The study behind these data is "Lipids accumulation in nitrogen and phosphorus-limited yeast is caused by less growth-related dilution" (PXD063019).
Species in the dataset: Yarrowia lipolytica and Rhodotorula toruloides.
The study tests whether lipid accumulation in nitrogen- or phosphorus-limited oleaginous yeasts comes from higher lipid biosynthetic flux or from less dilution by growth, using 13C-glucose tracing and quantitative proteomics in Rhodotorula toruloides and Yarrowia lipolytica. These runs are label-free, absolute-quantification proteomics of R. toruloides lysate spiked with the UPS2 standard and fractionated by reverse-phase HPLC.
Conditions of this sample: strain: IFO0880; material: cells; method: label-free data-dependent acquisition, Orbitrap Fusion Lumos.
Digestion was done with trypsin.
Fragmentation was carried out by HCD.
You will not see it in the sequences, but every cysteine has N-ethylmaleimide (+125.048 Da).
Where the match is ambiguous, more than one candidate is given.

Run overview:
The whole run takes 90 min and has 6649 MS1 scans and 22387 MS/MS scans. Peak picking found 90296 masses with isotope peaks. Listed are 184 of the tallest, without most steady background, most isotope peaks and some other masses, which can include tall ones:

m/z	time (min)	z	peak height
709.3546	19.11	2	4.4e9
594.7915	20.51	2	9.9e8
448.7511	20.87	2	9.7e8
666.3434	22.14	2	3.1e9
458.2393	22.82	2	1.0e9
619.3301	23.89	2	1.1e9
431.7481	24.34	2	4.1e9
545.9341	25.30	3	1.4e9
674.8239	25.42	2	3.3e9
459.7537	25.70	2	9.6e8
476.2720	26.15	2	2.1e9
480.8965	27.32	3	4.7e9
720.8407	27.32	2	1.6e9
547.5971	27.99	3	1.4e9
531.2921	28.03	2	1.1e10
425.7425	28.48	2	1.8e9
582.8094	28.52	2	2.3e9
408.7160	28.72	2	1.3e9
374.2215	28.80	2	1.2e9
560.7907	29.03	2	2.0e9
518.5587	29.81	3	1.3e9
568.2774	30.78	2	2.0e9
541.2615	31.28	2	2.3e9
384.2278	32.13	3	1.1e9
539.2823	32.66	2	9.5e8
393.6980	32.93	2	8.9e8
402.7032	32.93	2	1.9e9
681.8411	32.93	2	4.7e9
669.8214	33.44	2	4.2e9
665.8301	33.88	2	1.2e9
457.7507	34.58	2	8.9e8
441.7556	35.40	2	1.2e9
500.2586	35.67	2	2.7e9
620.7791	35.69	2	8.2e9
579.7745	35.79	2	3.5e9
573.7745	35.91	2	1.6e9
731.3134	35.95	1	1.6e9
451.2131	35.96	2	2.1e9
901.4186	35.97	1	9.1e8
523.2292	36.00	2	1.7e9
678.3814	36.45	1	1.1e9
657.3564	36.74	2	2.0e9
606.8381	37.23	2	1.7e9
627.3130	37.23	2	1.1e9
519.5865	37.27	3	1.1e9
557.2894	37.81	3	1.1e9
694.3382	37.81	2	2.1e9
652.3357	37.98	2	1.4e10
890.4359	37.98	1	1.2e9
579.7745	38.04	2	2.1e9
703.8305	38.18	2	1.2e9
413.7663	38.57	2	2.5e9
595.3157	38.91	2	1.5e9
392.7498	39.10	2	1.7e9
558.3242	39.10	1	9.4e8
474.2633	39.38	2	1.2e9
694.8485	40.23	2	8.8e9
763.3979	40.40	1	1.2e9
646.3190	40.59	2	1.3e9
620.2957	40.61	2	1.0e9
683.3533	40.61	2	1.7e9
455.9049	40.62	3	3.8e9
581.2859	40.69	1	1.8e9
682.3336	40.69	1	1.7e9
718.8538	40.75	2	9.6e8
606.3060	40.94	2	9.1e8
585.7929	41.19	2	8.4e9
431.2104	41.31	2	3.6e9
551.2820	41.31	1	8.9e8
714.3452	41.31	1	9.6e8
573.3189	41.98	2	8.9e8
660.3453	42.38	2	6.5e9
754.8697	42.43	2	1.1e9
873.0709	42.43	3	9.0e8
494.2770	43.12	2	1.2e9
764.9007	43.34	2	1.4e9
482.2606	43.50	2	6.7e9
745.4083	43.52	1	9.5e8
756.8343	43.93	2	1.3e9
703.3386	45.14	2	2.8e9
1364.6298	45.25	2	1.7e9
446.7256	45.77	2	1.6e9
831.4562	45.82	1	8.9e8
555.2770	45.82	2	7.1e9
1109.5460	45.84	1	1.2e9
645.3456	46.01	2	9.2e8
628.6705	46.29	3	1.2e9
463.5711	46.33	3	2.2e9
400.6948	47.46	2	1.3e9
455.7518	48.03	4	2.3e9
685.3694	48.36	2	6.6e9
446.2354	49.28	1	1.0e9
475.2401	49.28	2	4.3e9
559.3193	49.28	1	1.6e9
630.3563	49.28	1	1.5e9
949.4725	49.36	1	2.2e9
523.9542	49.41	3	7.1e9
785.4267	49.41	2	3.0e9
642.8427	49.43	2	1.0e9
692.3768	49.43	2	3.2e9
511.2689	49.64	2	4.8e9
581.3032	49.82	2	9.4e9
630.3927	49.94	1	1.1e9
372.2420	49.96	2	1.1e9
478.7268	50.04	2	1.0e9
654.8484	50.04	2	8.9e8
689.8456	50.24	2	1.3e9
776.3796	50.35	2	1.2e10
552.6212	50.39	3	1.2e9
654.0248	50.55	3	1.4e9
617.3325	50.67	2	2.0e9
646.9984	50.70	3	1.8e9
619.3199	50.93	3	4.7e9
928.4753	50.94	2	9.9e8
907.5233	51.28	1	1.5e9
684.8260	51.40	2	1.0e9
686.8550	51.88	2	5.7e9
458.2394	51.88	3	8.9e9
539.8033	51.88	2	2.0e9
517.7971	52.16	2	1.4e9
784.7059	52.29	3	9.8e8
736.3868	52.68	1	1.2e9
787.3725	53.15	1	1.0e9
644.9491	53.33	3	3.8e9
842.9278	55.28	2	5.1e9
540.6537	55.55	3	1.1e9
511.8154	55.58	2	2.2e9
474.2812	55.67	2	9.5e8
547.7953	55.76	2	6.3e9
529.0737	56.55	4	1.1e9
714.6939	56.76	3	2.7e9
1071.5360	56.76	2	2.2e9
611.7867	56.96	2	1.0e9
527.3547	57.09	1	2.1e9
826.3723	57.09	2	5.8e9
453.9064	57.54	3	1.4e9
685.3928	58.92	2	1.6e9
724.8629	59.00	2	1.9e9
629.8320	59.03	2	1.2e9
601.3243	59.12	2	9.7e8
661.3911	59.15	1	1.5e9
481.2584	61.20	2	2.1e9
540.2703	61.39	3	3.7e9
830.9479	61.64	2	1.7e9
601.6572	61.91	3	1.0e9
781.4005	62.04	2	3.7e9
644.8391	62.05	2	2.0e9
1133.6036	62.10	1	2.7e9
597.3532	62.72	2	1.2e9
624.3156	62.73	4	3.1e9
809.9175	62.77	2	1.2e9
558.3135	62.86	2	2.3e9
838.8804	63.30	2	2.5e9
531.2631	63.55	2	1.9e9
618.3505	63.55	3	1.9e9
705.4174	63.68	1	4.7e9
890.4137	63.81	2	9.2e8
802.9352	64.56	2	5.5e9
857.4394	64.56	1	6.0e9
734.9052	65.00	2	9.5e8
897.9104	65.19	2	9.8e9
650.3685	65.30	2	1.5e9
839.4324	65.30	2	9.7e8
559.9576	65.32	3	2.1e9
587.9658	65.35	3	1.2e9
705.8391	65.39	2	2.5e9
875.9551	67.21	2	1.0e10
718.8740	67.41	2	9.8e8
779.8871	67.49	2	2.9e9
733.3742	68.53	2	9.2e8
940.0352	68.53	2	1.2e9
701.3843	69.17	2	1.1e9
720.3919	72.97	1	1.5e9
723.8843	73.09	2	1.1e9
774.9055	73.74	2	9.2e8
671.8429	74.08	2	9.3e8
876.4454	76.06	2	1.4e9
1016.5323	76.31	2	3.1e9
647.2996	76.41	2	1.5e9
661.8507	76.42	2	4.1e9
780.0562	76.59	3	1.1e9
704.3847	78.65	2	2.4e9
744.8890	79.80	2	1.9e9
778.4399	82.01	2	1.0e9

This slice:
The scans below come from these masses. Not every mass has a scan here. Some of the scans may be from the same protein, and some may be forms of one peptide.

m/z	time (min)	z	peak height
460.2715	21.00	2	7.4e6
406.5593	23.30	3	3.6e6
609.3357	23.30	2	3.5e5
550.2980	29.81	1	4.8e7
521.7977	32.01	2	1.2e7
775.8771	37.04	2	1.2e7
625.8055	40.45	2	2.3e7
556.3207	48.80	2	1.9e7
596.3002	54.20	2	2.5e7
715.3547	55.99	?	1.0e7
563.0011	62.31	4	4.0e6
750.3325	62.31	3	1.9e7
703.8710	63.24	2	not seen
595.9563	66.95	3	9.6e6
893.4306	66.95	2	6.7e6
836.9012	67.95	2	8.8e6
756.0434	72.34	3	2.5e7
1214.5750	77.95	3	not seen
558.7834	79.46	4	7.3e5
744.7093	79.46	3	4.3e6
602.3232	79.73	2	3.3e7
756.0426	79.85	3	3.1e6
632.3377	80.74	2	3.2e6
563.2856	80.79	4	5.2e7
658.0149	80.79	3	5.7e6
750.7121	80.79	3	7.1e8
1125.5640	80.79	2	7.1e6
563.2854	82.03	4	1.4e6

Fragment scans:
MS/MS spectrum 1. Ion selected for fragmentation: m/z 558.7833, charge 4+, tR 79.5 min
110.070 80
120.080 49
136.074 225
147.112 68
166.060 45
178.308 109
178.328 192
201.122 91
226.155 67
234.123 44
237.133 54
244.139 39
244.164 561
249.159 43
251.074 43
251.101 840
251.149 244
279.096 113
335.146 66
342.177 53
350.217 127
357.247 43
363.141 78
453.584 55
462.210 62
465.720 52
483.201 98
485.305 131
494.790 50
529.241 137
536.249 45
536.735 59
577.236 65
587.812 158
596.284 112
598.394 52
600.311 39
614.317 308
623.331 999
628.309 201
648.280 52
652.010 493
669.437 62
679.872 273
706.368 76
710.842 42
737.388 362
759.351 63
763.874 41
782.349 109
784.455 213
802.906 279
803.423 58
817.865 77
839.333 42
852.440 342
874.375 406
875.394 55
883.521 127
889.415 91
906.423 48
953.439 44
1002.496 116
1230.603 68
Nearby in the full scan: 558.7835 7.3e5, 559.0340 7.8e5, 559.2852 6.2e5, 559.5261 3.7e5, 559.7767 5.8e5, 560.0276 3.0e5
Peak identities: 110.07 imm(H), 136.07 imm(Y), 147.11 y1, 226.16 y2-H2O, 237.13 HV internal, 244.16 y2, 251.10 a2, 251.15 IH internal, 279.10 b2, 350.22 IHV internal, 357.25 y3, 363.14 AD[Dehydrated]GH internal, 453.58 y14+++, 483.20 HVMD internal, 485.31 y5, 529.24 b4, 587.81 y12++, 598.39 y6, 600.31 a5, 614.32 y18+++, 623.33 y13++, 628.31 b5, 652.01 y19+++, 669.44 y7, 679.87 y14++, 706.37 y20+++, 737.39 y15++, 759.35 b6, 782.35 b14++, 784.46 y8, 802.91 y16++, 817.87 b15++, 852.44 y17++, 874.38 b7, 883.52 y9
Best hit: DYIHVMDLAD[Dehydrated]GHVDALGALPK, 0.85; alternatively another sequence or form, 0.15
Source protein: UDP-glucose 4-epimerase (FGENESH: predicted gene_1.533, A0A0K3C7N3)

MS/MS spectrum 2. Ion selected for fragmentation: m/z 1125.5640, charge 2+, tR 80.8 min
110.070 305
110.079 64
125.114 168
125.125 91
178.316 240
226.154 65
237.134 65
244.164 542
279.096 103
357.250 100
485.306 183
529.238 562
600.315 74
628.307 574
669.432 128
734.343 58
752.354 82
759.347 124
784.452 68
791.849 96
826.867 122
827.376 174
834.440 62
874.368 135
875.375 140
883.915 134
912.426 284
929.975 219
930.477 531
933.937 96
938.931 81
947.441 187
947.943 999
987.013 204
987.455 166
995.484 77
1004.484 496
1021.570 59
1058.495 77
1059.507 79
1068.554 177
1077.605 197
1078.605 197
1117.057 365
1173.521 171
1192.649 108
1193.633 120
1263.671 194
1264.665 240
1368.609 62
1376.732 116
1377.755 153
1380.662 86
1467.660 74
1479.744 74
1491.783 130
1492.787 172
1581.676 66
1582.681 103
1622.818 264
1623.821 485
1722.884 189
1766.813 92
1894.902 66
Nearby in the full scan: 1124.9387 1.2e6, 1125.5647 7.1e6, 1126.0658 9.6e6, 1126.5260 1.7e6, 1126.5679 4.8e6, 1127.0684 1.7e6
Against scan 1, the neutral mass is about 18.01 Da heavier. Shared peaks include scan 1's b5, b6, b7, y2, y3, y5, y7 and y8. Moved by the same mass, divided by the ion's charge: that scan's b15++ to 826.87.
Peak identities: 110.07 imm(H), 226.15 y2-H2O, 237.13 HV internal, 244.16 y2, 279.10 b2, 357.25 y3, 485.31 y5, 529.24 b4, 600.32 a5, 628.31 b5, 669.43 y7, 759.35 b6, 784.45 y8, 826.87 b15++, 827.38 b15++ isotope, 874.37 b7, 875.38 b7 isotope, 929.98 y18++, 947.44 b18++, 987.46 b8, 1058.50 b9, 1059.51 b9 isotope, 1077.61 y11, 1078.61 y11 isotope, 1117.06 parent-NH3++, 1173.52 b10, 1263.67 y13, 1264.67 y13 isotope, 1376.73 y14, 1491.78 y15, 1492.79 y15 isotope, 1581.68 b14, 1582.68 b14 isotope, 1622.82 y16, 1623.82 y16 isotope
Best hit: DYIHVMDLADGHVDALGALPK, 0.99
Source protein: UDP-glucose 4-epimerase (FGENESH: predicted gene_1.533, A0A0K3C7N3)

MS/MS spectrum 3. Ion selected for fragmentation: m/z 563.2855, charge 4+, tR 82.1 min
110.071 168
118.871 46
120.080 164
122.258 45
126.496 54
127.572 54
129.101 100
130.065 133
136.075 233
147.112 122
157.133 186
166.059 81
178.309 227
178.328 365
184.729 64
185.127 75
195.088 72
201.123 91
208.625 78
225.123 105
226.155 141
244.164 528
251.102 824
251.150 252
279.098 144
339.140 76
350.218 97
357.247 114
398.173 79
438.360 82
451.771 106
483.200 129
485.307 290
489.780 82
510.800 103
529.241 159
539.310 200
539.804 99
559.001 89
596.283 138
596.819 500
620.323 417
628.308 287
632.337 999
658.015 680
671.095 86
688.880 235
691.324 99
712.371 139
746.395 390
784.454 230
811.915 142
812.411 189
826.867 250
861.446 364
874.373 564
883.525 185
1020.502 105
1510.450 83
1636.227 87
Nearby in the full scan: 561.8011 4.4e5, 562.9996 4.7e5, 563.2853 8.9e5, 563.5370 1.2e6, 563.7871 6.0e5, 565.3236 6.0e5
The same neutral mass as scan 2, in a different charge state. Recurring here: scan 2's b4, b5, b7, b15++, y2, y3, y5 and y8.
Peak identities: 110.07 imm(H), 129.10 y1-H2O, 136.08 imm(Y), 147.11 y1, 157.13 LA-CO internal, 185.13 LA internal, 195.09 GH internal, 226.16 y2-H2O, 244.16 y2, 251.10 a2, 251.15 IH internal, 279.10 b2, 350.22 IHV internal, 357.25 y3, 483.20 HVMD internal, 485.31 y5, 510.80 y10++, 529.24 b4, 539.31 y11++, 596.82 y12++, 620.32 y18+++, 628.31 b5, 632.34 y13++, 658.02 y19+++, 688.88 y14++, 712.37 y20+++, 746.40 y15++, 784.45 y8, 811.92 y16++, 812.41 y16++ isotope, 826.87 b15++, 861.45 y17++, 874.37 b7, 883.53 y9
Best hit: DYIHVMDLADGHVDALGALPK, 0.99
Source protein: UDP-glucose 4-epimerase (FGENESH: predicted gene_1.533, A0A0K3C7N3)

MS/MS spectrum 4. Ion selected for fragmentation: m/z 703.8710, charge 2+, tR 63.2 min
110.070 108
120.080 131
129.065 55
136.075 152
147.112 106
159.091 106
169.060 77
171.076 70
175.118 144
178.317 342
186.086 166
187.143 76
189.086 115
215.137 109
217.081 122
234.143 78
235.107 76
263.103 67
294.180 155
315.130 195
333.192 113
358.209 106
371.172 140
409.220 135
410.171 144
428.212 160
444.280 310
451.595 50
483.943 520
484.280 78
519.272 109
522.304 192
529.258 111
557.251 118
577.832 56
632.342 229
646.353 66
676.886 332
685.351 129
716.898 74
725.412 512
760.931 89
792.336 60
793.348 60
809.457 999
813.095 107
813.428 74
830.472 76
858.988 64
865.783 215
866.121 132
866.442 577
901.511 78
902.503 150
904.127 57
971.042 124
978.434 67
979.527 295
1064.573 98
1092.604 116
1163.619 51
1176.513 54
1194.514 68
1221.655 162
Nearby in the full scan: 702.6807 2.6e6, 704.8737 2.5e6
Peak identities: 136.08 imm(Y), 147.11 y1, 169.06 b2-NH3, 186.09 b2, 234.14 y2, 315.13 b3, 428.21 b4, 444.28 y4, 632.34 y6, 866.44 y8, 979.53 y9, 1092.60 y10, 1221.66 y11
Best hit: GQELLYAGMPISK, 0.99
Source protein: ATP-citrate synthase (FGENESH: predicted gene_11.31, A0A0K3CJ29)

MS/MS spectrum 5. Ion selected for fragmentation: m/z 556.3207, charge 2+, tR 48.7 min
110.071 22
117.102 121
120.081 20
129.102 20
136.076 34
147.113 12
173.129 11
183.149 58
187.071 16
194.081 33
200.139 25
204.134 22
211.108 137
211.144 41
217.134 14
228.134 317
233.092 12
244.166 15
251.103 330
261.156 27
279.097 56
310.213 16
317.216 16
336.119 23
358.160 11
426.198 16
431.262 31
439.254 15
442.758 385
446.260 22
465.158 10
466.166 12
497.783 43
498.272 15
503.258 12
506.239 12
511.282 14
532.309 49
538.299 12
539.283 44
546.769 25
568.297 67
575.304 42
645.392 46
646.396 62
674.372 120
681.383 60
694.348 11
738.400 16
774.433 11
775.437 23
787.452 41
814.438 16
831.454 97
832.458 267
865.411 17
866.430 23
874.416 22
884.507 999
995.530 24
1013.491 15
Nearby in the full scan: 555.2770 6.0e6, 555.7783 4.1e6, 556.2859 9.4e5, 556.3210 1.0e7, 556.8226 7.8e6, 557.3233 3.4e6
Peak identities: 129.10 y1-H2O, 147.11 y1, 183.15 PI-CO internal, 200.14 a2, 204.13 y2, 211.11 b2-NH3, 211.14 PI internal, 228.13 b2, 310.21 PIV internal, 317.22 y3, 358.16 VEE internal, 439.25 PIVE internal, 442.76 y8++, 446.26 y4, 497.78 y9-H2O++, 498.27 y9-NH3++, 568.30 PIVEE internal, 575.30 y5, 674.37 y6, 681.38 PIVEEI internal, 787.45 y7, 884.51 y8, 995.53 y9-NH3
Best hit: VQPIVEEIGK, 0.99
Source protein: BY PROTMAP: gi|814542916|emb|CEQ39947.1| SPOSA6832_01515, partial [Sporidiobolus salmonicolor] (FGENESH: predicted gene_7.278, A0A0K3CHE6)

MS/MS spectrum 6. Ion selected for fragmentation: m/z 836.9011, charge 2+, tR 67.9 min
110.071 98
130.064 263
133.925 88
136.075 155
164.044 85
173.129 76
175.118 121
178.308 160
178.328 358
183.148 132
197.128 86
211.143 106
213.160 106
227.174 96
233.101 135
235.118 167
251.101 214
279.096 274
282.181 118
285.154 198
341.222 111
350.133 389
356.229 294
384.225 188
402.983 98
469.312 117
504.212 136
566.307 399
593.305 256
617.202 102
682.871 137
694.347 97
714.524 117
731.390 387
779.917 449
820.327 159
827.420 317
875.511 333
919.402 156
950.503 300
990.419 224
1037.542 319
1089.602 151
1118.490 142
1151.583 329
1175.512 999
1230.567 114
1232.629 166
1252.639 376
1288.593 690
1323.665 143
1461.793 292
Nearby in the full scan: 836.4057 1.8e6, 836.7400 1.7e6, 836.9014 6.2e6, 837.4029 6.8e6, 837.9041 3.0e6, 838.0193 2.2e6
Peak identities: 136.08 imm(Y), 175.12 y1, 251.10 a2, 279.10 b2, 350.13 b3, 504.21 b5-H2O, 593.31 y5, 950.50 y8, 1037.54 y9, 1151.58 y10, 1252.64 y11, 1323.67 y12
Best hit: DYAATNSLPFPYASR, 0.99
Source protein: MATH domain-containing protein (FGENESH: predicted gene_5.95, A0A0K3CAA5)

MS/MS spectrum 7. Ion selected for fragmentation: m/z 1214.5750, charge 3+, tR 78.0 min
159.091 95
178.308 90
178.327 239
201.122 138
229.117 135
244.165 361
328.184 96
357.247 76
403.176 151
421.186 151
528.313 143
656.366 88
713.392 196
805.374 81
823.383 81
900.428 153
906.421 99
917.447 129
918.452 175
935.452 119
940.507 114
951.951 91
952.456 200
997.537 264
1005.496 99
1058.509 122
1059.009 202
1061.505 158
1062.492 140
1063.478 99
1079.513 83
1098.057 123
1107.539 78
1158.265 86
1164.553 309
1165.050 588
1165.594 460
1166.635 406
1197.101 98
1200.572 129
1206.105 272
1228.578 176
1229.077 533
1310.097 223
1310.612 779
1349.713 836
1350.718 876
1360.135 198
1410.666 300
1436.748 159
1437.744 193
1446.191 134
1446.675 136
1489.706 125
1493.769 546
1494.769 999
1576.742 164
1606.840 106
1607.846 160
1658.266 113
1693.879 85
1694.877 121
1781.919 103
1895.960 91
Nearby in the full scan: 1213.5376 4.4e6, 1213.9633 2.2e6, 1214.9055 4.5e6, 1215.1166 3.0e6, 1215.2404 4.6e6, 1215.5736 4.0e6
Peak identities: 805.37 b8-NH3, 906.42 b9-NH3, 951.95 y16++, 952.46 y16++ isotope, 1005.50 b10-NH3, 1059.01 y18++, 1165.05 y20++, 1200.57 y21++, 1229.08 y22++, 1310.61 y23++, 1360.14 y24++, 1410.67 y25++, 1446.19 y26++, 1489.71 y27++, 1576.74 y29++, 1658.27 y30++
Best hit: NLVYSSSATVYGAPDN[Deamidated]VPISESSPLRPESCYGR, 0.40; alternatively another sequence or form, 0.60
Source protein: UDP-glucose 4-epimerase (FGENESH: predicted gene_1.533, A0A0K3C7N3), if the peptide is right

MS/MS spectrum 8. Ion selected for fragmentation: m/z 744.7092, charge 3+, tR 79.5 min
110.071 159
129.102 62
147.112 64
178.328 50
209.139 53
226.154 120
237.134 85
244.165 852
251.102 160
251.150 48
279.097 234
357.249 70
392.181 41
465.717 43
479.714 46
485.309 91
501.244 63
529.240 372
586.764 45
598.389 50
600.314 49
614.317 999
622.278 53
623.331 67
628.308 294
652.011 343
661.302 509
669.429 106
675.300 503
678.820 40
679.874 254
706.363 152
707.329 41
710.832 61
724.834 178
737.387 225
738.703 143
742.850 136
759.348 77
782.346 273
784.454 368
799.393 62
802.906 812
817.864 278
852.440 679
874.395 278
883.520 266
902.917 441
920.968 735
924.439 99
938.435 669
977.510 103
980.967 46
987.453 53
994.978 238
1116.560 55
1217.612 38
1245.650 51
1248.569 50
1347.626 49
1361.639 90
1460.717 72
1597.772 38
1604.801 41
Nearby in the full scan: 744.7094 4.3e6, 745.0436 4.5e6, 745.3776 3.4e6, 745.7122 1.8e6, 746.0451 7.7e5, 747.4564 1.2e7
Same neutral mass as scan 1, in a different charge state and at about the same time. The peaks in common include scan 1's y13++, y14++, y15++, y16++, y17++, y18+++, y19+++ and y20+++.
Peak identities: 110.07 imm(H), 129.10 y1-H2O, 147.11 y1, 209.14 HV-CO internal, 226.15 y2-H2O, 237.13 HV internal, 244.17 y2, 251.10 a2, 251.15 IH internal, 279.10 b2, 357.25 y3, 392.18 b3, 485.31 y5, 501.24 a4, 529.24 b4, 598.39 y6, 600.31 a5, 614.32 y18+++, 623.33 y13++, 628.31 b5, 652.01 y19+++, 669.43 y7, 675.30 b12++, 679.87 y14++, 706.36 y20+++, 724.83 b13++, 737.39 y15++, 738.70 parent-H2O+++, 759.35 b6, 782.35 b14++, 784.45 y8, 802.91 y16++, 817.86 b15++, 852.44 y17++, 883.52 y9, 902.92 b17++, 920.97 y18++, 938.44 b18++, 977.51 y19++, 987.45 b8, 994.98 b19++, 1116.56 parent++, 1245.65 y13, 1604.80 y16
Best hit: DYIHVMDLAD[Dehydrated]GHVDALGALPK, 0.85; alternatively another sequence or form, 0.15
Source protein: UDP-glucose 4-epimerase (FGENESH: predicted gene_1.533, A0A0K3C7N3)

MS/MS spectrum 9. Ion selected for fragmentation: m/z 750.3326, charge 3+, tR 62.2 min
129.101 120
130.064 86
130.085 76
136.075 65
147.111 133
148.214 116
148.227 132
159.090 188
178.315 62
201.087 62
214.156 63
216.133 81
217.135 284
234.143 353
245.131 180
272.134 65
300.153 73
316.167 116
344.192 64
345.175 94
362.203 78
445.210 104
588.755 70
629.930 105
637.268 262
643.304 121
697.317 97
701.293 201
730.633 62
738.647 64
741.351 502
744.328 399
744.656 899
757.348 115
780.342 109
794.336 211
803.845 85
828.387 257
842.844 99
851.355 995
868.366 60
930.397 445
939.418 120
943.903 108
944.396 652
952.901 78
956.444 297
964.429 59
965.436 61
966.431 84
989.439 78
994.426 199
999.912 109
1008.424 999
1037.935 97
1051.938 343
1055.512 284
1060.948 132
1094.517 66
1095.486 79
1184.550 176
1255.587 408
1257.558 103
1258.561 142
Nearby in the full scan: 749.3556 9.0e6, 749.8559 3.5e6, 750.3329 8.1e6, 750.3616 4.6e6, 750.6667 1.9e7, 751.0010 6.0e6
Peak identities: 129.10 y1-H2O, 130.09 y1-NH3, 147.11 y1, 159.09 imm(W), 216.13 y2-H2O, 234.14 y2, 272.13 b2, 344.19 y3-H2O, 345.18 y3-NH3, 362.20 y3, 637.27 b9++, 643.30 b5, 701.29 b10++, 744.33 parent-H2O+++, 744.66 parent-NH3+++, 794.34 b11++, 803.85 y11++, 842.84 b12-NH3++, 851.36 b12++, 868.37 y12++, 944.40 b13++, 989.44 y14++, 999.91 b14-NH3++, 1008.42 b14++, 1037.94 y15-H2O++, 1051.94 b15++
Best hit: RDLEEMCRDQWNWQSK, 0.99
Source protein: UDP-glucose 4-epimerase (FGENESH: predicted gene_1.533, A0A0K3C7N3)
Probable co-eluting peptide: MLAEVQANFDAYK (2+), giving 245.13 b2, 316.17 b3, 445.21 b4, 757.35 y6, 828.39 y7, 956.44 y8, 1055.51 y9, 1184.55 y10, 1255.59 y11

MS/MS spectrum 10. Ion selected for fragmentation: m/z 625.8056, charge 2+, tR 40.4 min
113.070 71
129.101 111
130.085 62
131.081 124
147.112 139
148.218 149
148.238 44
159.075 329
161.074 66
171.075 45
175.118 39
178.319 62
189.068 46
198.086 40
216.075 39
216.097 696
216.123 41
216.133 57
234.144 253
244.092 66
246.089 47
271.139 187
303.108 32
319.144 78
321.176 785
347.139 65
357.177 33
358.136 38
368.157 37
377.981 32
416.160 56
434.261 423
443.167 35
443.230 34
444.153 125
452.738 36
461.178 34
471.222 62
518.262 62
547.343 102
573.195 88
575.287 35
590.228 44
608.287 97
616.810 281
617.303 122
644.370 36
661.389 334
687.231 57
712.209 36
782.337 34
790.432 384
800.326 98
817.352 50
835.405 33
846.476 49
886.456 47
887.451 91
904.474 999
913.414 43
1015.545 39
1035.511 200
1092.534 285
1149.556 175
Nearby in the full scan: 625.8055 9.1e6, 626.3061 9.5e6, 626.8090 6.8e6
Peak identities: 129.10 y1-H2O, 130.09 y1-NH3, 131.08 a2, 147.11 y1, 159.08 b2, 161.07 GM-CO internal, 189.07 GM internal, 198.09 b3-H2O, 216.10 b3, 216.13 y2-H2O, 234.14 y2, 244.09 NE internal, 246.09 MN internal, 319.14 a4, 321.18 y3, 347.14 b4, 357.18 ENI internal, 358.14 NEN internal, 434.26 y4, 443.17 b5-H2O, 444.15 b5-NH3, 452.74 y8++, 461.18 b5, 471.22 NENI internal, 518.26 y9++, 547.34 y5, 573.20 b6-NH3, 575.29 y11++, 590.23 b6, 616.81 parent-H2O++, 617.30 parent-NH3++, 644.37 y6-NH3, 661.39 y6, 687.23 b7-NH3, 790.43 y7, 800.33 b8-NH3, 817.35 b8, 886.46 y8-H2O, 887.45 y8-NH3, 904.47 y8, 913.41 b9-NH3, 1035.51 y9, 1092.53 y10, 1149.56 y11
Best hit: TGGMNENILSSK, 0.99
Source protein: ATP-citrate synthase (FGENESH: predicted gene_11.31, A0A0K3CJ29)

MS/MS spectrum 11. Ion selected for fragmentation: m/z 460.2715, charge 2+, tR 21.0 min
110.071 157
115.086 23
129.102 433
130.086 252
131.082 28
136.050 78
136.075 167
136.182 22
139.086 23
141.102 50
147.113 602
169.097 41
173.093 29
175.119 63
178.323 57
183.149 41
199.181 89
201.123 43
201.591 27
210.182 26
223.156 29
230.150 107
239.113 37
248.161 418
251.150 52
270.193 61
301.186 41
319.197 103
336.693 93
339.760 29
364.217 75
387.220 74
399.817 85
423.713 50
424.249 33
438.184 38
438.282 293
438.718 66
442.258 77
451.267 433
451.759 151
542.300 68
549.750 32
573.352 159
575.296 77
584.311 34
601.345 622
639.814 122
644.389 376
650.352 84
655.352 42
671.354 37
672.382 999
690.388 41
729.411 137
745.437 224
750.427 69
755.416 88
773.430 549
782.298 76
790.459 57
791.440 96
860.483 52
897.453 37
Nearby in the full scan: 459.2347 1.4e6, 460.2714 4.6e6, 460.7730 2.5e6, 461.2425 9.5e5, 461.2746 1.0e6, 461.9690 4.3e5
Peak identities: 129.10 y1-H2O, 130.09 y1-NH3, 136.08 imm(Y), 141.10 PA-CO internal, 147.11 y1, 169.10 PA internal, 173.09 AT internal, 230.15 y2-H2O, 248.16 y2, 270.19 b2, 301.19 y3-H2O, 319.20 y3, 336.69 b6++, 387.22 b7++, 438.28 b4, 451.27 parent-H2O++, 451.76 parent-NH3++, 573.35 a5, 601.35 b5, 644.39 a6, 650.35 y6, 655.35 b6-NH3, 672.38 b6, 745.44 a7, 755.42 b7-H2O, 773.43 b7
Best hit: RLPAYATK, 0.98
Source protein: ATP-citrate synthase (FGENESH: predicted gene_11.31, A0A0K3CJ29)

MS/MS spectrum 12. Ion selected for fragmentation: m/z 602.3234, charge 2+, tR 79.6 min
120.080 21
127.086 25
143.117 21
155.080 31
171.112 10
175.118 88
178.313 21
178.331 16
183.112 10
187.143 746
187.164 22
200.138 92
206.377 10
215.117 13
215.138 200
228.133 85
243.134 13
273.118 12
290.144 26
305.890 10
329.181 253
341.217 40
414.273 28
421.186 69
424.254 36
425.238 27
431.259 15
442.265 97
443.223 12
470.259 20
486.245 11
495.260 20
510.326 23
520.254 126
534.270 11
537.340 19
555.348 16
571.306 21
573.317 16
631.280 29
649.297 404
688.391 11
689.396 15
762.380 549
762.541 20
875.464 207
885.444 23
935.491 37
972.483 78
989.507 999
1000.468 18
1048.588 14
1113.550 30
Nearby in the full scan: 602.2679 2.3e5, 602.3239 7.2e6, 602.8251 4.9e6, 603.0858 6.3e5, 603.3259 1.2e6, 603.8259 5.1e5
Peak identities: 175.12 y1, 187.14 a2, 200.14 IN-CO internal, 215.14 b2, 228.13 IN internal, 243.13 LE internal, 273.12 y2-NH3, 290.14 y2, 329.18 b3, 341.22 INL internal, 414.27 a4, 421.19 y3, 424.25 b4-H2O, 425.24 b4-NH3, 442.27 b4, 470.26 NLLE internal, 495.26 y8++, 520.25 y4, 537.34 b5-H2O, 555.35 b5, 631.28 y5-H2O, 649.30 y5, 762.38 y6, 875.46 y7, 972.48 y8-NH3, 989.51 y8
Best hit: TINLLEVMDR, 0.99
Source protein: UDP-glucose 4-epimerase (FGENESH: predicted gene_1.533, A0A0K3C7N3)

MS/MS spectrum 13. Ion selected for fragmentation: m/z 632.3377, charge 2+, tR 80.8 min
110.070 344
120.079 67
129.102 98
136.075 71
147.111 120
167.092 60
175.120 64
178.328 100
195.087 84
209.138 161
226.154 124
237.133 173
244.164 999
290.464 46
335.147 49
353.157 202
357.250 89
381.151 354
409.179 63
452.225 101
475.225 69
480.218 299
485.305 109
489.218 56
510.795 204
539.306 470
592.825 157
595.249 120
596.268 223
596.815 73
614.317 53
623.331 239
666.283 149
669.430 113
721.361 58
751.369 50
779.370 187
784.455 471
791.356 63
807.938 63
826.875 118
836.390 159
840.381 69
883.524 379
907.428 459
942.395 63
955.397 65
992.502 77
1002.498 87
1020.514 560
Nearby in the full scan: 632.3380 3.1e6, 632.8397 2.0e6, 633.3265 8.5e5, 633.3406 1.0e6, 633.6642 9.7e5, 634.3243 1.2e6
Against scan 3, the neutral mass is about 986.45 Da lighter. Shared peaks include that scan's y2, y3, y5, y8, y9, y10++, y11++ and y12++.
Peak identities: 110.07 imm(H), 129.10 y1-H2O, 147.11 y1, 167.09 GH-CO internal, 195.09 GH internal, 209.14 HV-CO internal, 226.15 y2-H2O, 237.13 HV internal, 244.16 y2, 353.16 a4, 357.25 y3, 381.15 b4, 452.23 a5, 480.22 b5, 485.31 y5, 510.80 y10++, 539.31 y11++, 595.25 b6, 596.82 y12++, 623.33 parent-H2O++, 666.28 b7, 669.43 y7, 751.37 a8, 779.37 b8, 784.46 y8, 836.39 b9, 883.52 y9, 907.43 b10, 1002.50 b11-H2O, 1020.51 b11
Best hit: ADGHVDALGALPK, 0.99
Source protein: UDP-glucose 4-epimerase (FGENESH: predicted gene_1.533, A0A0K3C7N3)

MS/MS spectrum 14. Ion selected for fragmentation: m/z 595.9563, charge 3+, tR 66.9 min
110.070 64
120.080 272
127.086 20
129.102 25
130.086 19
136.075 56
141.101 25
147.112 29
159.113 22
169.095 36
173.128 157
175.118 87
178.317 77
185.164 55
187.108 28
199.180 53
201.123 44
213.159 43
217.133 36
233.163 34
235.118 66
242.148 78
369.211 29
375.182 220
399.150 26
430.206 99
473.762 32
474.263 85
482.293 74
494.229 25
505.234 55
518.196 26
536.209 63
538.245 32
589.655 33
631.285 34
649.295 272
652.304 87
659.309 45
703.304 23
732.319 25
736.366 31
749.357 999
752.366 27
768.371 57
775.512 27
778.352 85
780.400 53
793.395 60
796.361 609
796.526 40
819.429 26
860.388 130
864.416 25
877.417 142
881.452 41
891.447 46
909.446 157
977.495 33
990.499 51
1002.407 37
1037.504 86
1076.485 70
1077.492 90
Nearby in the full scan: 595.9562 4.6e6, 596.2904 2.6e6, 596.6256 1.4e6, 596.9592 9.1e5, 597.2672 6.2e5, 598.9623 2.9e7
Peak identities: 110.07 imm(H), 120.08 imm(F), 141.10 PA-CO internal, 169.10 PA internal, 175.12 y1, 235.12 b2, 242.15 IQ internal, 375.18 y6++, 399.15 PADD internal, 430.21 y7-H2O++, 505.23 y4, 518.20 b5-H2O, 536.21 b5, 631.29 b6-H2O, 649.30 b6, 652.30 y5, 749.36 y6, 768.37 a7, 778.35 b7-H2O, 796.36 b7, 860.39 y7-NH3, 877.42 y7, 881.45 a8, 909.45 b8, 990.50 y8, 1037.50 b9
Best hit: HPADDIFIQPFNTDR, 0.99
Source protein: ATP-citrate synthase (FGENESH: predicted gene_11.31, A0A0K3CJ29)

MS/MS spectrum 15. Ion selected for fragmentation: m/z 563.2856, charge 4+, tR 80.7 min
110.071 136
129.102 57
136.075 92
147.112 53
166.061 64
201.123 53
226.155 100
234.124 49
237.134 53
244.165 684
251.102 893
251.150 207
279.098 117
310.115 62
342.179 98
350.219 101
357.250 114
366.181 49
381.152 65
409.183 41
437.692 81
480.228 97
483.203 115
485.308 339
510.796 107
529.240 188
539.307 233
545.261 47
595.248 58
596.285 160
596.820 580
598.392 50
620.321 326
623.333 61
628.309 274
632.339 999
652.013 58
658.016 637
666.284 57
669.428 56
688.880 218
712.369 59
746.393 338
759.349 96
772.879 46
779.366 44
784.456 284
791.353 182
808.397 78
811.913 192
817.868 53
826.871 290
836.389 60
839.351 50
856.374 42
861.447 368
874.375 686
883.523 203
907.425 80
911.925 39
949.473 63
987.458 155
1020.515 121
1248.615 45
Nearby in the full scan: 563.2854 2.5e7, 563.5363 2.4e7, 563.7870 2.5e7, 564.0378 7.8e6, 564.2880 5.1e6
The same neutral mass as scan 2, in a different charge state and at about the same time. The peaks in common include that scan's b7, b8, b15++, y2, y3, y5, y7 and y8.
Peak identities: 110.07 imm(H), 129.10 y1-H2O, 136.08 imm(Y), 147.11 y1, 226.16 y2-H2O, 237.13 HV internal, 244.17 y2, 251.10 a2, 251.15 IH internal, 279.10 b2, 310.12 DGH internal, 350.22 IHV internal, 357.25 y3, 381.15 ADGH internal, 409.18 DGHV internal, 437.69 b7++, 483.20 HVMD internal, 485.31 y5, 510.80 y10++, 529.24 b4, 539.31 y11++, 596.82 y12++, 598.39 y6, 620.32 y18+++, 623.33 y13-H2O++, 628.31 b5, 632.34 y13++, 658.02 y19+++, 669.43 y7, 688.88 y14++, 712.37 y20+++, 746.39 y15++, 759.35 b6, 784.46 y8, 791.35 b14++, 811.91 y16++, 817.87 b15-H2O++, 826.87 b15++, 861.45 y17++, 874.38 b7, 883.52 y9, 911.93 b17++, 987.46 b8
Best hit: DYIHVMDLADGHVDALGALPK, 0.99
Source protein: UDP-glucose 4-epimerase (FGENESH: predicted gene_1.533, A0A0K3C7N3)

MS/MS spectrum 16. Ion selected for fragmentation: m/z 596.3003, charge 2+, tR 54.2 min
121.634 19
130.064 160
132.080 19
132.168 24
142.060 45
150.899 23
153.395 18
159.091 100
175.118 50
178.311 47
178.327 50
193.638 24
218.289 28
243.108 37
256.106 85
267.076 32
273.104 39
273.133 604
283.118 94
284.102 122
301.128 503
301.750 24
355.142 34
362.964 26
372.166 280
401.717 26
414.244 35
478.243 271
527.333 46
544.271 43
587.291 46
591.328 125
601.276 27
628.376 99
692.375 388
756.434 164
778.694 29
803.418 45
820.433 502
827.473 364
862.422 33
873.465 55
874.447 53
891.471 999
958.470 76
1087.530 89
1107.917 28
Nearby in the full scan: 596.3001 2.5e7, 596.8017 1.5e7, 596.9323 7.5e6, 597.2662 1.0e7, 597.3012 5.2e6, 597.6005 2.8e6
Peak identities: 159.09 imm(W), 175.12 y1, 273.13 a2, 283.12 b2-H2O, 284.10 b2-NH3, 301.13 b2, 355.14 b3-NH3, 372.17 b3, 401.72 y7-H2O++, 414.24 y4-CH4SO, 478.24 y4, 527.33 y5-CH4SO, 587.29 parent-H2O++, 591.33 y5, 601.28 b5, 628.38 y6-CH4SO, 692.38 y6, 756.43 y7-CH4SO, 820.43 y7, 827.47 y8-CH4SO, 873.47 y8-H2O, 874.45 y8-NH3, 891.47 y8
Best hit: NWAQTLGM[Oxidation]VR, 0.99
Source protein: ATP-citrate synthase (FGENESH: predicted gene_11.31, A0A0K3CJ29)

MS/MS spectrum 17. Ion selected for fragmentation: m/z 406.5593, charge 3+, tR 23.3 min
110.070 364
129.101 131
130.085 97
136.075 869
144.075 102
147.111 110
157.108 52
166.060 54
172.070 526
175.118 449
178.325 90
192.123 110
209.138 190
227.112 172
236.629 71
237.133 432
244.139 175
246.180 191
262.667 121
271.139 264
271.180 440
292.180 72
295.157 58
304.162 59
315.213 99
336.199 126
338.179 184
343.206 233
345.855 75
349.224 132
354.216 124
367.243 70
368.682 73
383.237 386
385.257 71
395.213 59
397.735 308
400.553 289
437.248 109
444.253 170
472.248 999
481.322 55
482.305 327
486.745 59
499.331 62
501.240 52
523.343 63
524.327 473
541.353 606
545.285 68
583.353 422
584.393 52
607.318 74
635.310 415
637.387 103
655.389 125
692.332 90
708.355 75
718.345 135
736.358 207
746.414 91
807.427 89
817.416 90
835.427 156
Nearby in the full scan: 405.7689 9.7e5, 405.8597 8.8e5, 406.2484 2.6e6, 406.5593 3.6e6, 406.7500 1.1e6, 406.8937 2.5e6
Peak identities: 110.07 imm(H), 129.10 y1-H2O, 130.09 y1-NH3, 136.08 imm(Y), 147.11 y1, 192.12 y3++, 209.14 VH-CO internal, 227.11 b2-NH3, 236.63 b4++, 237.13 VH internal, 244.14 b2, 246.18 y2, 292.18 y5++, 315.21 a3, 336.20 VHV internal, 338.18 TVH internal, 343.21 b3, 368.68 b6++, 383.24 y3, 400.55 parent-H2O+++, 437.25 TVHV internal, 444.25 a4, 472.25 b4, 482.31 y4, 486.75 b8++, 501.24 YTVH internal, 583.35 y5, 607.32 a5, 635.31 b5, 718.35 b6-H2O, 736.36 b6, 746.41 y6, 807.43 a7, 817.42 b7-H2O, 835.43 b7
Best hit: SRVEYTVHVK, 0.99
Source protein: BY PROTMAP: gi|814542916|emb|CEQ39947.1| SPOSA6832_01515, partial [Sporidiobolus salmonicolor] (FGENESH: predicted gene_7.278, A0A0K3CHE6)

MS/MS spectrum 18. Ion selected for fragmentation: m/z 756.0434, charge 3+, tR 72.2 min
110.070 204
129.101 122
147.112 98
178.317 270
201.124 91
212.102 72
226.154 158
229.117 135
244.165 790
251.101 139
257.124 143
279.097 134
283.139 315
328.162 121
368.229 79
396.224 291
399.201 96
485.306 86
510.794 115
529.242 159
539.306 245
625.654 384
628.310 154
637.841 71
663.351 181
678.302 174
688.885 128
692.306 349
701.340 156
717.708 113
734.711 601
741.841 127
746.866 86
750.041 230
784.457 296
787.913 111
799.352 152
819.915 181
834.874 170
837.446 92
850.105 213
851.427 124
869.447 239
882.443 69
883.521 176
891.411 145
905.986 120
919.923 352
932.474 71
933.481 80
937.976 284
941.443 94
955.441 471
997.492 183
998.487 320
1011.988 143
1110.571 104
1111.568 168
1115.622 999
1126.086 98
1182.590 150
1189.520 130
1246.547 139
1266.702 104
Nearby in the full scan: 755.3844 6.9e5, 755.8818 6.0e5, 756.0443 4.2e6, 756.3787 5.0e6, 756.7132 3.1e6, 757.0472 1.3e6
Compared with scan 2, this peptide measures about 15.99 Da heavier. Shared peaks include that scan's b2, b4, b5, y2, y5 and y8. Moved by the same mass, divided by the ion's charge: scan 2's b10 to 1189.52, b15++ to 834.87, b18++ to 955.44, y18++ to 937.98.
Peak identities: 110.07 imm(H), 129.10 y1-H2O, 147.11 y1, 201.12 DL-CO internal, 226.15 y2-H2O, 229.12 DL internal, 244.17 y2, 251.10 a2, 279.10 b2, 485.31 y5, 510.79 y10++, 529.24 b4, 539.31 y11++, 625.65 y18+++, 628.31 b5, 663.35 y19+++, 688.89 y14++, 692.31 b12++, 734.71 parent-CH4SO+++, 741.84 b13++, 750.04 parent-H2O+++, 784.46 y8, 787.91 y16-CH4SO++, 799.35 b14++, 819.92 y16++, 834.87 b15++, 837.45 y17-CH4SO++, 869.45 y17++, 883.52 y9, 891.41 b16++, 919.92 b17++, 937.98 y18++, 955.44 b18++, 1011.99 b19++, 1189.52 b10, 1246.55 b11
Best hit: DYIHVM[Oxidation]DLADGHVDALGALPK, 0.99
Source protein: UDP-glucose 4-epimerase (FGENESH: predicted gene_1.533, A0A0K3C7N3)

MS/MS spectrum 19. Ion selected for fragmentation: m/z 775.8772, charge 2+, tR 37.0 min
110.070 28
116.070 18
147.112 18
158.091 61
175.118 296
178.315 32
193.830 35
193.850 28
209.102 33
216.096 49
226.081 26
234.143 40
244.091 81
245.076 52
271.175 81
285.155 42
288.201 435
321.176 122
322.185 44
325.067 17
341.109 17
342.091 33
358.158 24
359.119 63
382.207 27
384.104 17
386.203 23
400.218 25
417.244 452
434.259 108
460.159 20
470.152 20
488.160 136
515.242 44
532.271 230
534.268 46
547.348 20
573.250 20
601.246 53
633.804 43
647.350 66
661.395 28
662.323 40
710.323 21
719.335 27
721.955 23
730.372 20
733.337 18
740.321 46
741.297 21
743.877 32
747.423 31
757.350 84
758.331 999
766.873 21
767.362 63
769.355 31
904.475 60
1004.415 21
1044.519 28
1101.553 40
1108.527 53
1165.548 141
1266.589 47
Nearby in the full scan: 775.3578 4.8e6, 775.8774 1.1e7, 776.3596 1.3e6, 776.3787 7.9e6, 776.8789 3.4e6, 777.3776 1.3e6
Against scan 10, this peptide measures about 300.14 Da heavier. Shared peaks include that scan's y1, y2, y3, y4, y5, y6 and y8.
Peak identities: 147.11 y1, 234.14 y2, 285.16 b3, 321.18 y3, 386.20 b4, 434.26 y4, 547.35 y5, 633.80 y12++, 661.40 y6, 710.32 y14-H2O++, 719.34 y14++, 743.88 parent-CH4SO++, 766.87 parent-H2O++, 767.36 parent-NH3++, 904.48 y8, 1004.42 b10, 1101.55 y11-CH4SO, 1108.53 y10, 1165.55 y11, 1266.59 y12
Best hit: IGNTGGM[Oxidation]NENILSSK, 0.99
Source protein: ATP-citrate synthase (FGENESH: predicted gene_11.31, A0A0K3CJ29)

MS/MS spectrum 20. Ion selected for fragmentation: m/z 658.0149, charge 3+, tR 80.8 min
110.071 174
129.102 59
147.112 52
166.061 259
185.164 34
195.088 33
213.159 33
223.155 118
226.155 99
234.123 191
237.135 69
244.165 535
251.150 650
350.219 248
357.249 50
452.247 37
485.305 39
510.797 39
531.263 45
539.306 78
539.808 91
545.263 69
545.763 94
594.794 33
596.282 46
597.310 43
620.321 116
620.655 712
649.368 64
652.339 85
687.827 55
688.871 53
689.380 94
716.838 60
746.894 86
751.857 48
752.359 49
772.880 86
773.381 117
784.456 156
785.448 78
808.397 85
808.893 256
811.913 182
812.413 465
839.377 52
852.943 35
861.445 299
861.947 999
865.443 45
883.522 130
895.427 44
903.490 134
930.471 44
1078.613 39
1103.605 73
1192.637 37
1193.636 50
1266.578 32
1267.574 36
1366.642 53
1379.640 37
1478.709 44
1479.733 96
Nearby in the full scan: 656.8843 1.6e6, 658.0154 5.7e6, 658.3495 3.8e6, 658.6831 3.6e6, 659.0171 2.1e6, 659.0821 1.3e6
Relative to scan 3, the neutral mass is about 278.09 Da lighter. The peaks in common include scan 3's y8, y9, y10++, y11++, y14++, y16++, y17++ and y18+++. Moved by the same mass, divided by the ion's charge: scan 3's b4 to 251.15 (b2 here), b5 to 350.22 (b3 here), b7 to 596.28 (b5 here), b15++ to 687.83 (b13++ here).
Peak identities: 110.07 imm(H), 129.10 y1-H2O, 147.11 y1, 195.09 GH internal, 223.16 a2, 226.16 y2-H2O, 237.14 HV internal, 244.17 y2, 251.15 b2, 350.22 b3, 357.25 y3, 485.31 y5, 510.80 y10++, 539.31 y11++, 539.81 y11++ isotope, 545.26 b10++, 594.79 b11++, 596.28 b5, 620.32 y18+++, 652.34 parent-NH3+++, 687.83 b13++, 688.87 y14++, 772.88 b15++, 773.38 b15++ isotope, 784.46 y8, 808.40 b16++, 811.91 y16++, 852.94 y17-NH3++, 861.45 y17++, 883.52 y9, 895.43 b8, 1192.64 y12, 1193.64 y12 isotope
Best hit: IHVMDLADGHVDALGALPK, 0.99
Source protein: UDP-glucose 4-epimerase (FGENESH: predicted gene_1.533, A0A0K3C7N3)

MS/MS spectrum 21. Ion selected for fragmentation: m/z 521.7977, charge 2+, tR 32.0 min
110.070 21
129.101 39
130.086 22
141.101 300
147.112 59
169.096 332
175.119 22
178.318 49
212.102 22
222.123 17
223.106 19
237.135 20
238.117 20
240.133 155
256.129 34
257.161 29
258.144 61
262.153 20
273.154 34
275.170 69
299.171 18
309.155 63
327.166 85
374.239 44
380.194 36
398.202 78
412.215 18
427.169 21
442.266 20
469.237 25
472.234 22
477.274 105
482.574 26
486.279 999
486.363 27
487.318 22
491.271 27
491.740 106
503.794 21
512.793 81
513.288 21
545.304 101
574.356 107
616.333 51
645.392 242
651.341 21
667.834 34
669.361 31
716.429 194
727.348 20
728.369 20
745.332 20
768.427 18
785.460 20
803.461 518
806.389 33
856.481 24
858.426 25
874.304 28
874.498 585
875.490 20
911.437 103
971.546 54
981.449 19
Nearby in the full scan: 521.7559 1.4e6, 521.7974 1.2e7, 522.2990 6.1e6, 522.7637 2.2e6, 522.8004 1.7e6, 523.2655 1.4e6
Peak identities: 129.10 y1-H2O, 130.09 y1-NH3, 141.10 a2, 147.11 y1, 169.10 b2, 222.12 b3-H2O, 238.12 PAS-H2O internal, 240.13 b3, 256.13 PAS internal, 257.16 y2-H2O, 258.14 y2-NH3, 275.17 y2, 299.17 a4, 309.16 b4-H2O, 327.17 b4, 374.24 y3, 380.19 b5-H2O, 398.20 b5, 469.24 b6, 477.27 y10-H2O++, 486.28 y10++, 487.32 y4, 512.79 parent-H2O++, 513.29 parent-NH3++, 574.36 y5, 645.39 y6, 651.34 b8-H2O, 669.36 b8, 716.43 y7, 768.43 b9, 803.46 y8, 856.48 y9-H2O, 874.50 y9, 971.55 y10
Best hit: APASAASLVQK, 0.99
Source protein: MATH domain-containing protein (FGENESH: predicted gene_5.95, A0A0K3CAA5)

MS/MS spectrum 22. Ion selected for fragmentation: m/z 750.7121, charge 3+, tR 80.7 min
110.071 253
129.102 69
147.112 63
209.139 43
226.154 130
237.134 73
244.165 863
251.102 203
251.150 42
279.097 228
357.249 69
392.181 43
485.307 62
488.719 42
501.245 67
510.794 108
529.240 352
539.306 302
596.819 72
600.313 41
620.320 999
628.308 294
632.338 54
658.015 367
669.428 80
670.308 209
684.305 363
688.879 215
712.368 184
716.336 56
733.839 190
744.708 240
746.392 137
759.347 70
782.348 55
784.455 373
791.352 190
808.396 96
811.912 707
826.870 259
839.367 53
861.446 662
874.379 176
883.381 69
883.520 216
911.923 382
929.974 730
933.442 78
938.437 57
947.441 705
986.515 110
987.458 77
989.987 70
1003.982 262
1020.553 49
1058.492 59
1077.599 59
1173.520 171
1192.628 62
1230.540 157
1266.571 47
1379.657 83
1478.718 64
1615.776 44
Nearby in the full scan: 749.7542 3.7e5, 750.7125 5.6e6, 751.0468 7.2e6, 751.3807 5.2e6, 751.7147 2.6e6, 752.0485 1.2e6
The same neutral mass as scan 2, in a different charge state and at about the same time. The peaks in common include that scan's b18++, y2, y3, y5, y7, y8, y11 and y18++.
Peak identities: 110.07 imm(H), 129.10 y1-H2O, 147.11 y1, 209.14 HV-CO internal, 226.15 y2-H2O, 237.13 HV internal, 244.17 y2, 251.10 a2, 251.15 IH internal, 279.10 b2, 357.25 y3, 392.18 b3, 485.31 y5, 501.25 a4, 510.79 y10++, 529.24 b4, 539.31 y11++, 596.82 y12++, 600.31 a5, 620.32 y18+++, 628.31 b5, 632.34 y13++, 658.02 y19+++, 669.43 y7, 684.31 b12++, 688.88 y14++, 712.37 y20+++, 733.84 b13++, 744.71 parent-H2O+++, 746.39 y15++, 759.35 b6, 782.35 b14-H2O++, 784.46 y8, 791.35 b14++, 811.91 y16++, 826.87 b15++, 861.45 y17++, 874.38 b7, 883.52 y9, 911.92 b17++, 929.97 y18++, 938.44 b18-H2O++, 947.44 b18++, 986.52 y19++, 987.46 b8, 1003.98 b19++, 1058.49 b9, 1077.60 y11, 1173.52 b10, 1192.63 y12, 1230.54 b11
Best hit: DYIHVMDLADGHVDALGALPK, 0.99
Source protein: UDP-glucose 4-epimerase (FGENESH: predicted gene_1.533, A0A0K3C7N3)

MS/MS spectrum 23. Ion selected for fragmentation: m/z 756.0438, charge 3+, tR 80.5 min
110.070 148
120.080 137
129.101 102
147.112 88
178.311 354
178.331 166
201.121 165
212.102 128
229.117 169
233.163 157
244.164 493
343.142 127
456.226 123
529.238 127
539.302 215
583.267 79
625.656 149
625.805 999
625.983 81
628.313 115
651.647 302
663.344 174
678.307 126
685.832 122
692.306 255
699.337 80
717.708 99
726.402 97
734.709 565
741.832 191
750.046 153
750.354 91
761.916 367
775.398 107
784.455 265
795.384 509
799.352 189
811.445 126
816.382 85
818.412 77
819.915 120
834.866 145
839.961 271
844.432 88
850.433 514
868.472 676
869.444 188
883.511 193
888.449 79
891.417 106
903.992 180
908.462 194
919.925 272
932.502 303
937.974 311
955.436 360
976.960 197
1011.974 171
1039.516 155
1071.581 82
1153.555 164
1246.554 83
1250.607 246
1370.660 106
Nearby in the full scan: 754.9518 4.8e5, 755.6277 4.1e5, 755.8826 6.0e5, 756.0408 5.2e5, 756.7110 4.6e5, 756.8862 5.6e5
Same precursor as scan 18, but 8 min later. Shared peaks include scan 18's y2, y8, y9, y11++, y16++, y17++, y18++ and y19+++.
Peak identities: 110.07 imm(H), 129.10 y1-H2O, 147.11 y1, 244.16 y2, 529.24 b4, 539.30 y11++, 628.31 b5, 663.34 y19+++, 692.31 b12++, 734.71 parent-CH4SO+++, 741.83 b13++, 750.05 parent-H2O+++, 750.35 parent-NH3+++, 784.46 y8, 799.35 b14++, 819.92 y16++, 834.87 b15++, 869.44 y17++, 883.51 y9, 891.42 b16++, 919.93 b17++, 937.97 y18++, 955.44 b18++, 1011.97 b19++, 1246.55 b11
Best hit: DYIHVM[Oxidation]DLADGHVDALGALPK, 0.99
Source protein: UDP-glucose 4-epimerase (FGENESH: predicted gene_1.533, A0A0K3C7N3)

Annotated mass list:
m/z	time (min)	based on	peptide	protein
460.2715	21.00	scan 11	RLPAYATK	ATP-citrate synthase (A0A0K3CJ29)
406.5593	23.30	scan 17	SRVEYTVHVK	BY PROTMAP: gi|814542916|emb|CEQ39947.1| SPOSA6832_01515, partial [Sporidiobolus salmonicolor] (A0A0K3CHE6)
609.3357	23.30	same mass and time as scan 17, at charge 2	SRVEYTVHVK	BY PROTMAP: gi|814542916|emb|CEQ39947.1| SPOSA6832_01515, partial [Sporidiobolus salmonicolor] (A0A0K3CHE6)
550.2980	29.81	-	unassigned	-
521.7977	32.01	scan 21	APASAASLVQK	MATH domain-containing protein (A0A0K3CAA5)
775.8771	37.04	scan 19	IGNTGGM[Oxidation]NENILSSK	ATP-citrate synthase (A0A0K3CJ29)
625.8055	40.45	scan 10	TGGMNENILSSK	ATP-citrate synthase (A0A0K3CJ29)
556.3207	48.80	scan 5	VQPIVEEIGK	BY PROTMAP: gi|814542916|emb|CEQ39947.1| SPOSA6832_01515, partial [Sporidiobolus salmonicolor] (A0A0K3CHE6)
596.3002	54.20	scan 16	NWAQTLGM[Oxidation]VR	ATP-citrate synthase (A0A0K3CJ29)
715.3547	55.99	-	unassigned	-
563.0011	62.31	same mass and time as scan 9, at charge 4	RDLEEMCRDQWNWQSK	UDP-glucose 4-epimerase (A0A0K3C7N3)
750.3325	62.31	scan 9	RDLEEMCRDQWNWQSK	UDP-glucose 4-epimerase (A0A0K3C7N3)
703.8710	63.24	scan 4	GQELLYAGMPISK	ATP-citrate synthase (A0A0K3CJ29)
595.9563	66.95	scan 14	HPADDIFIQPFNTDR	ATP-citrate synthase (A0A0K3CJ29)
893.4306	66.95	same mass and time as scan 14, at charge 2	HPADDIFIQPFNTDR	ATP-citrate synthase (A0A0K3CJ29)
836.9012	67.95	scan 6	DYAATNSLPFPYASR	MATH domain-containing protein (A0A0K3CAA5)
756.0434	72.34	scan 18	DYIHVM[Oxidation]DLADGHVDALGALPK	UDP-glucose 4-epimerase (A0A0K3C7N3)
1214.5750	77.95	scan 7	NLVYSSSATVYGAPDN[Deamidated]VPISESSPLRPESCYGR (only a guess)	UDP-glucose 4-epimerase (A0A0K3C7N3), if the peptide is right
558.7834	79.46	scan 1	DYIHVMDLAD[Dehydrated]GHVDALGALPK	UDP-glucose 4-epimerase (A0A0K3C7N3)
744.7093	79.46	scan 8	DYIHVMDLAD[Dehydrated]GHVDALGALPK	UDP-glucose 4-epimerase (A0A0K3C7N3)
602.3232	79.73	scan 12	TINLLEVMDR	UDP-glucose 4-epimerase (A0A0K3C7N3)
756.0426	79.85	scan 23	DYIHVM[Oxidation]DLADGHVDALGALPK	UDP-glucose 4-epimerase (A0A0K3C7N3)
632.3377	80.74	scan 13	ADGHVDALGALPK	UDP-glucose 4-epimerase (A0A0K3C7N3)
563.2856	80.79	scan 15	DYIHVMDLADGHVDALGALPK	UDP-glucose 4-epimerase (A0A0K3C7N3)
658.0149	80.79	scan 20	IHVMDLADGHVDALGALPK	UDP-glucose 4-epimerase (A0A0K3C7N3)
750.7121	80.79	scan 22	DYIHVMDLADGHVDALGALPK	UDP-glucose 4-epimerase (A0A0K3C7N3)
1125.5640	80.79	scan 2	DYIHVMDLADGHVDALGALPK	UDP-glucose 4-epimerase (A0A0K3C7N3)
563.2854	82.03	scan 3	DYIHVMDLADGHVDALGALPK	UDP-glucose 4-epimerase (A0A0K3C7N3)

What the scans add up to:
- Scans 1, 2, 3, 8, 9, 12, 13, 15, 18, 20, 22 and 23: 5 peptides of UDP-glucose 4-epimerase (FGENESH: predicted gene_1.533, A0A0K3C7N3). These scans cover residues 128-137, 256-276 and 356-371 of its 380 residues. Scan 7 may belong here too.
- Scans 4, 10, 11, 14, 16 and 19: 6 peptides of ATP-citrate synthase (FGENESH: predicted gene_11.31, A0A0K3CJ29). These scans cover residues 686-700, 876-885, 899-911, 931-938 and 1136-1150 of its 1157 residues.
- Scans 5 and 17: 2 peptides of BY PROTMAP: gi|814542916|emb|CEQ39947.1| SPOSA6832_01515, partial [Sporidiobolus salmonicolor] (FGENESH: predicted gene_7.278, A0A0K3CHE6). These scans cover residues 314-333 of its 478 residues.
- Scans 6 and 21: 2 peptides of MATH domain-containing protein (FGENESH: predicted gene_5.95, A0A0K3CAA5). These scans cover residues 445-455 and 519-533 of its 688 residues.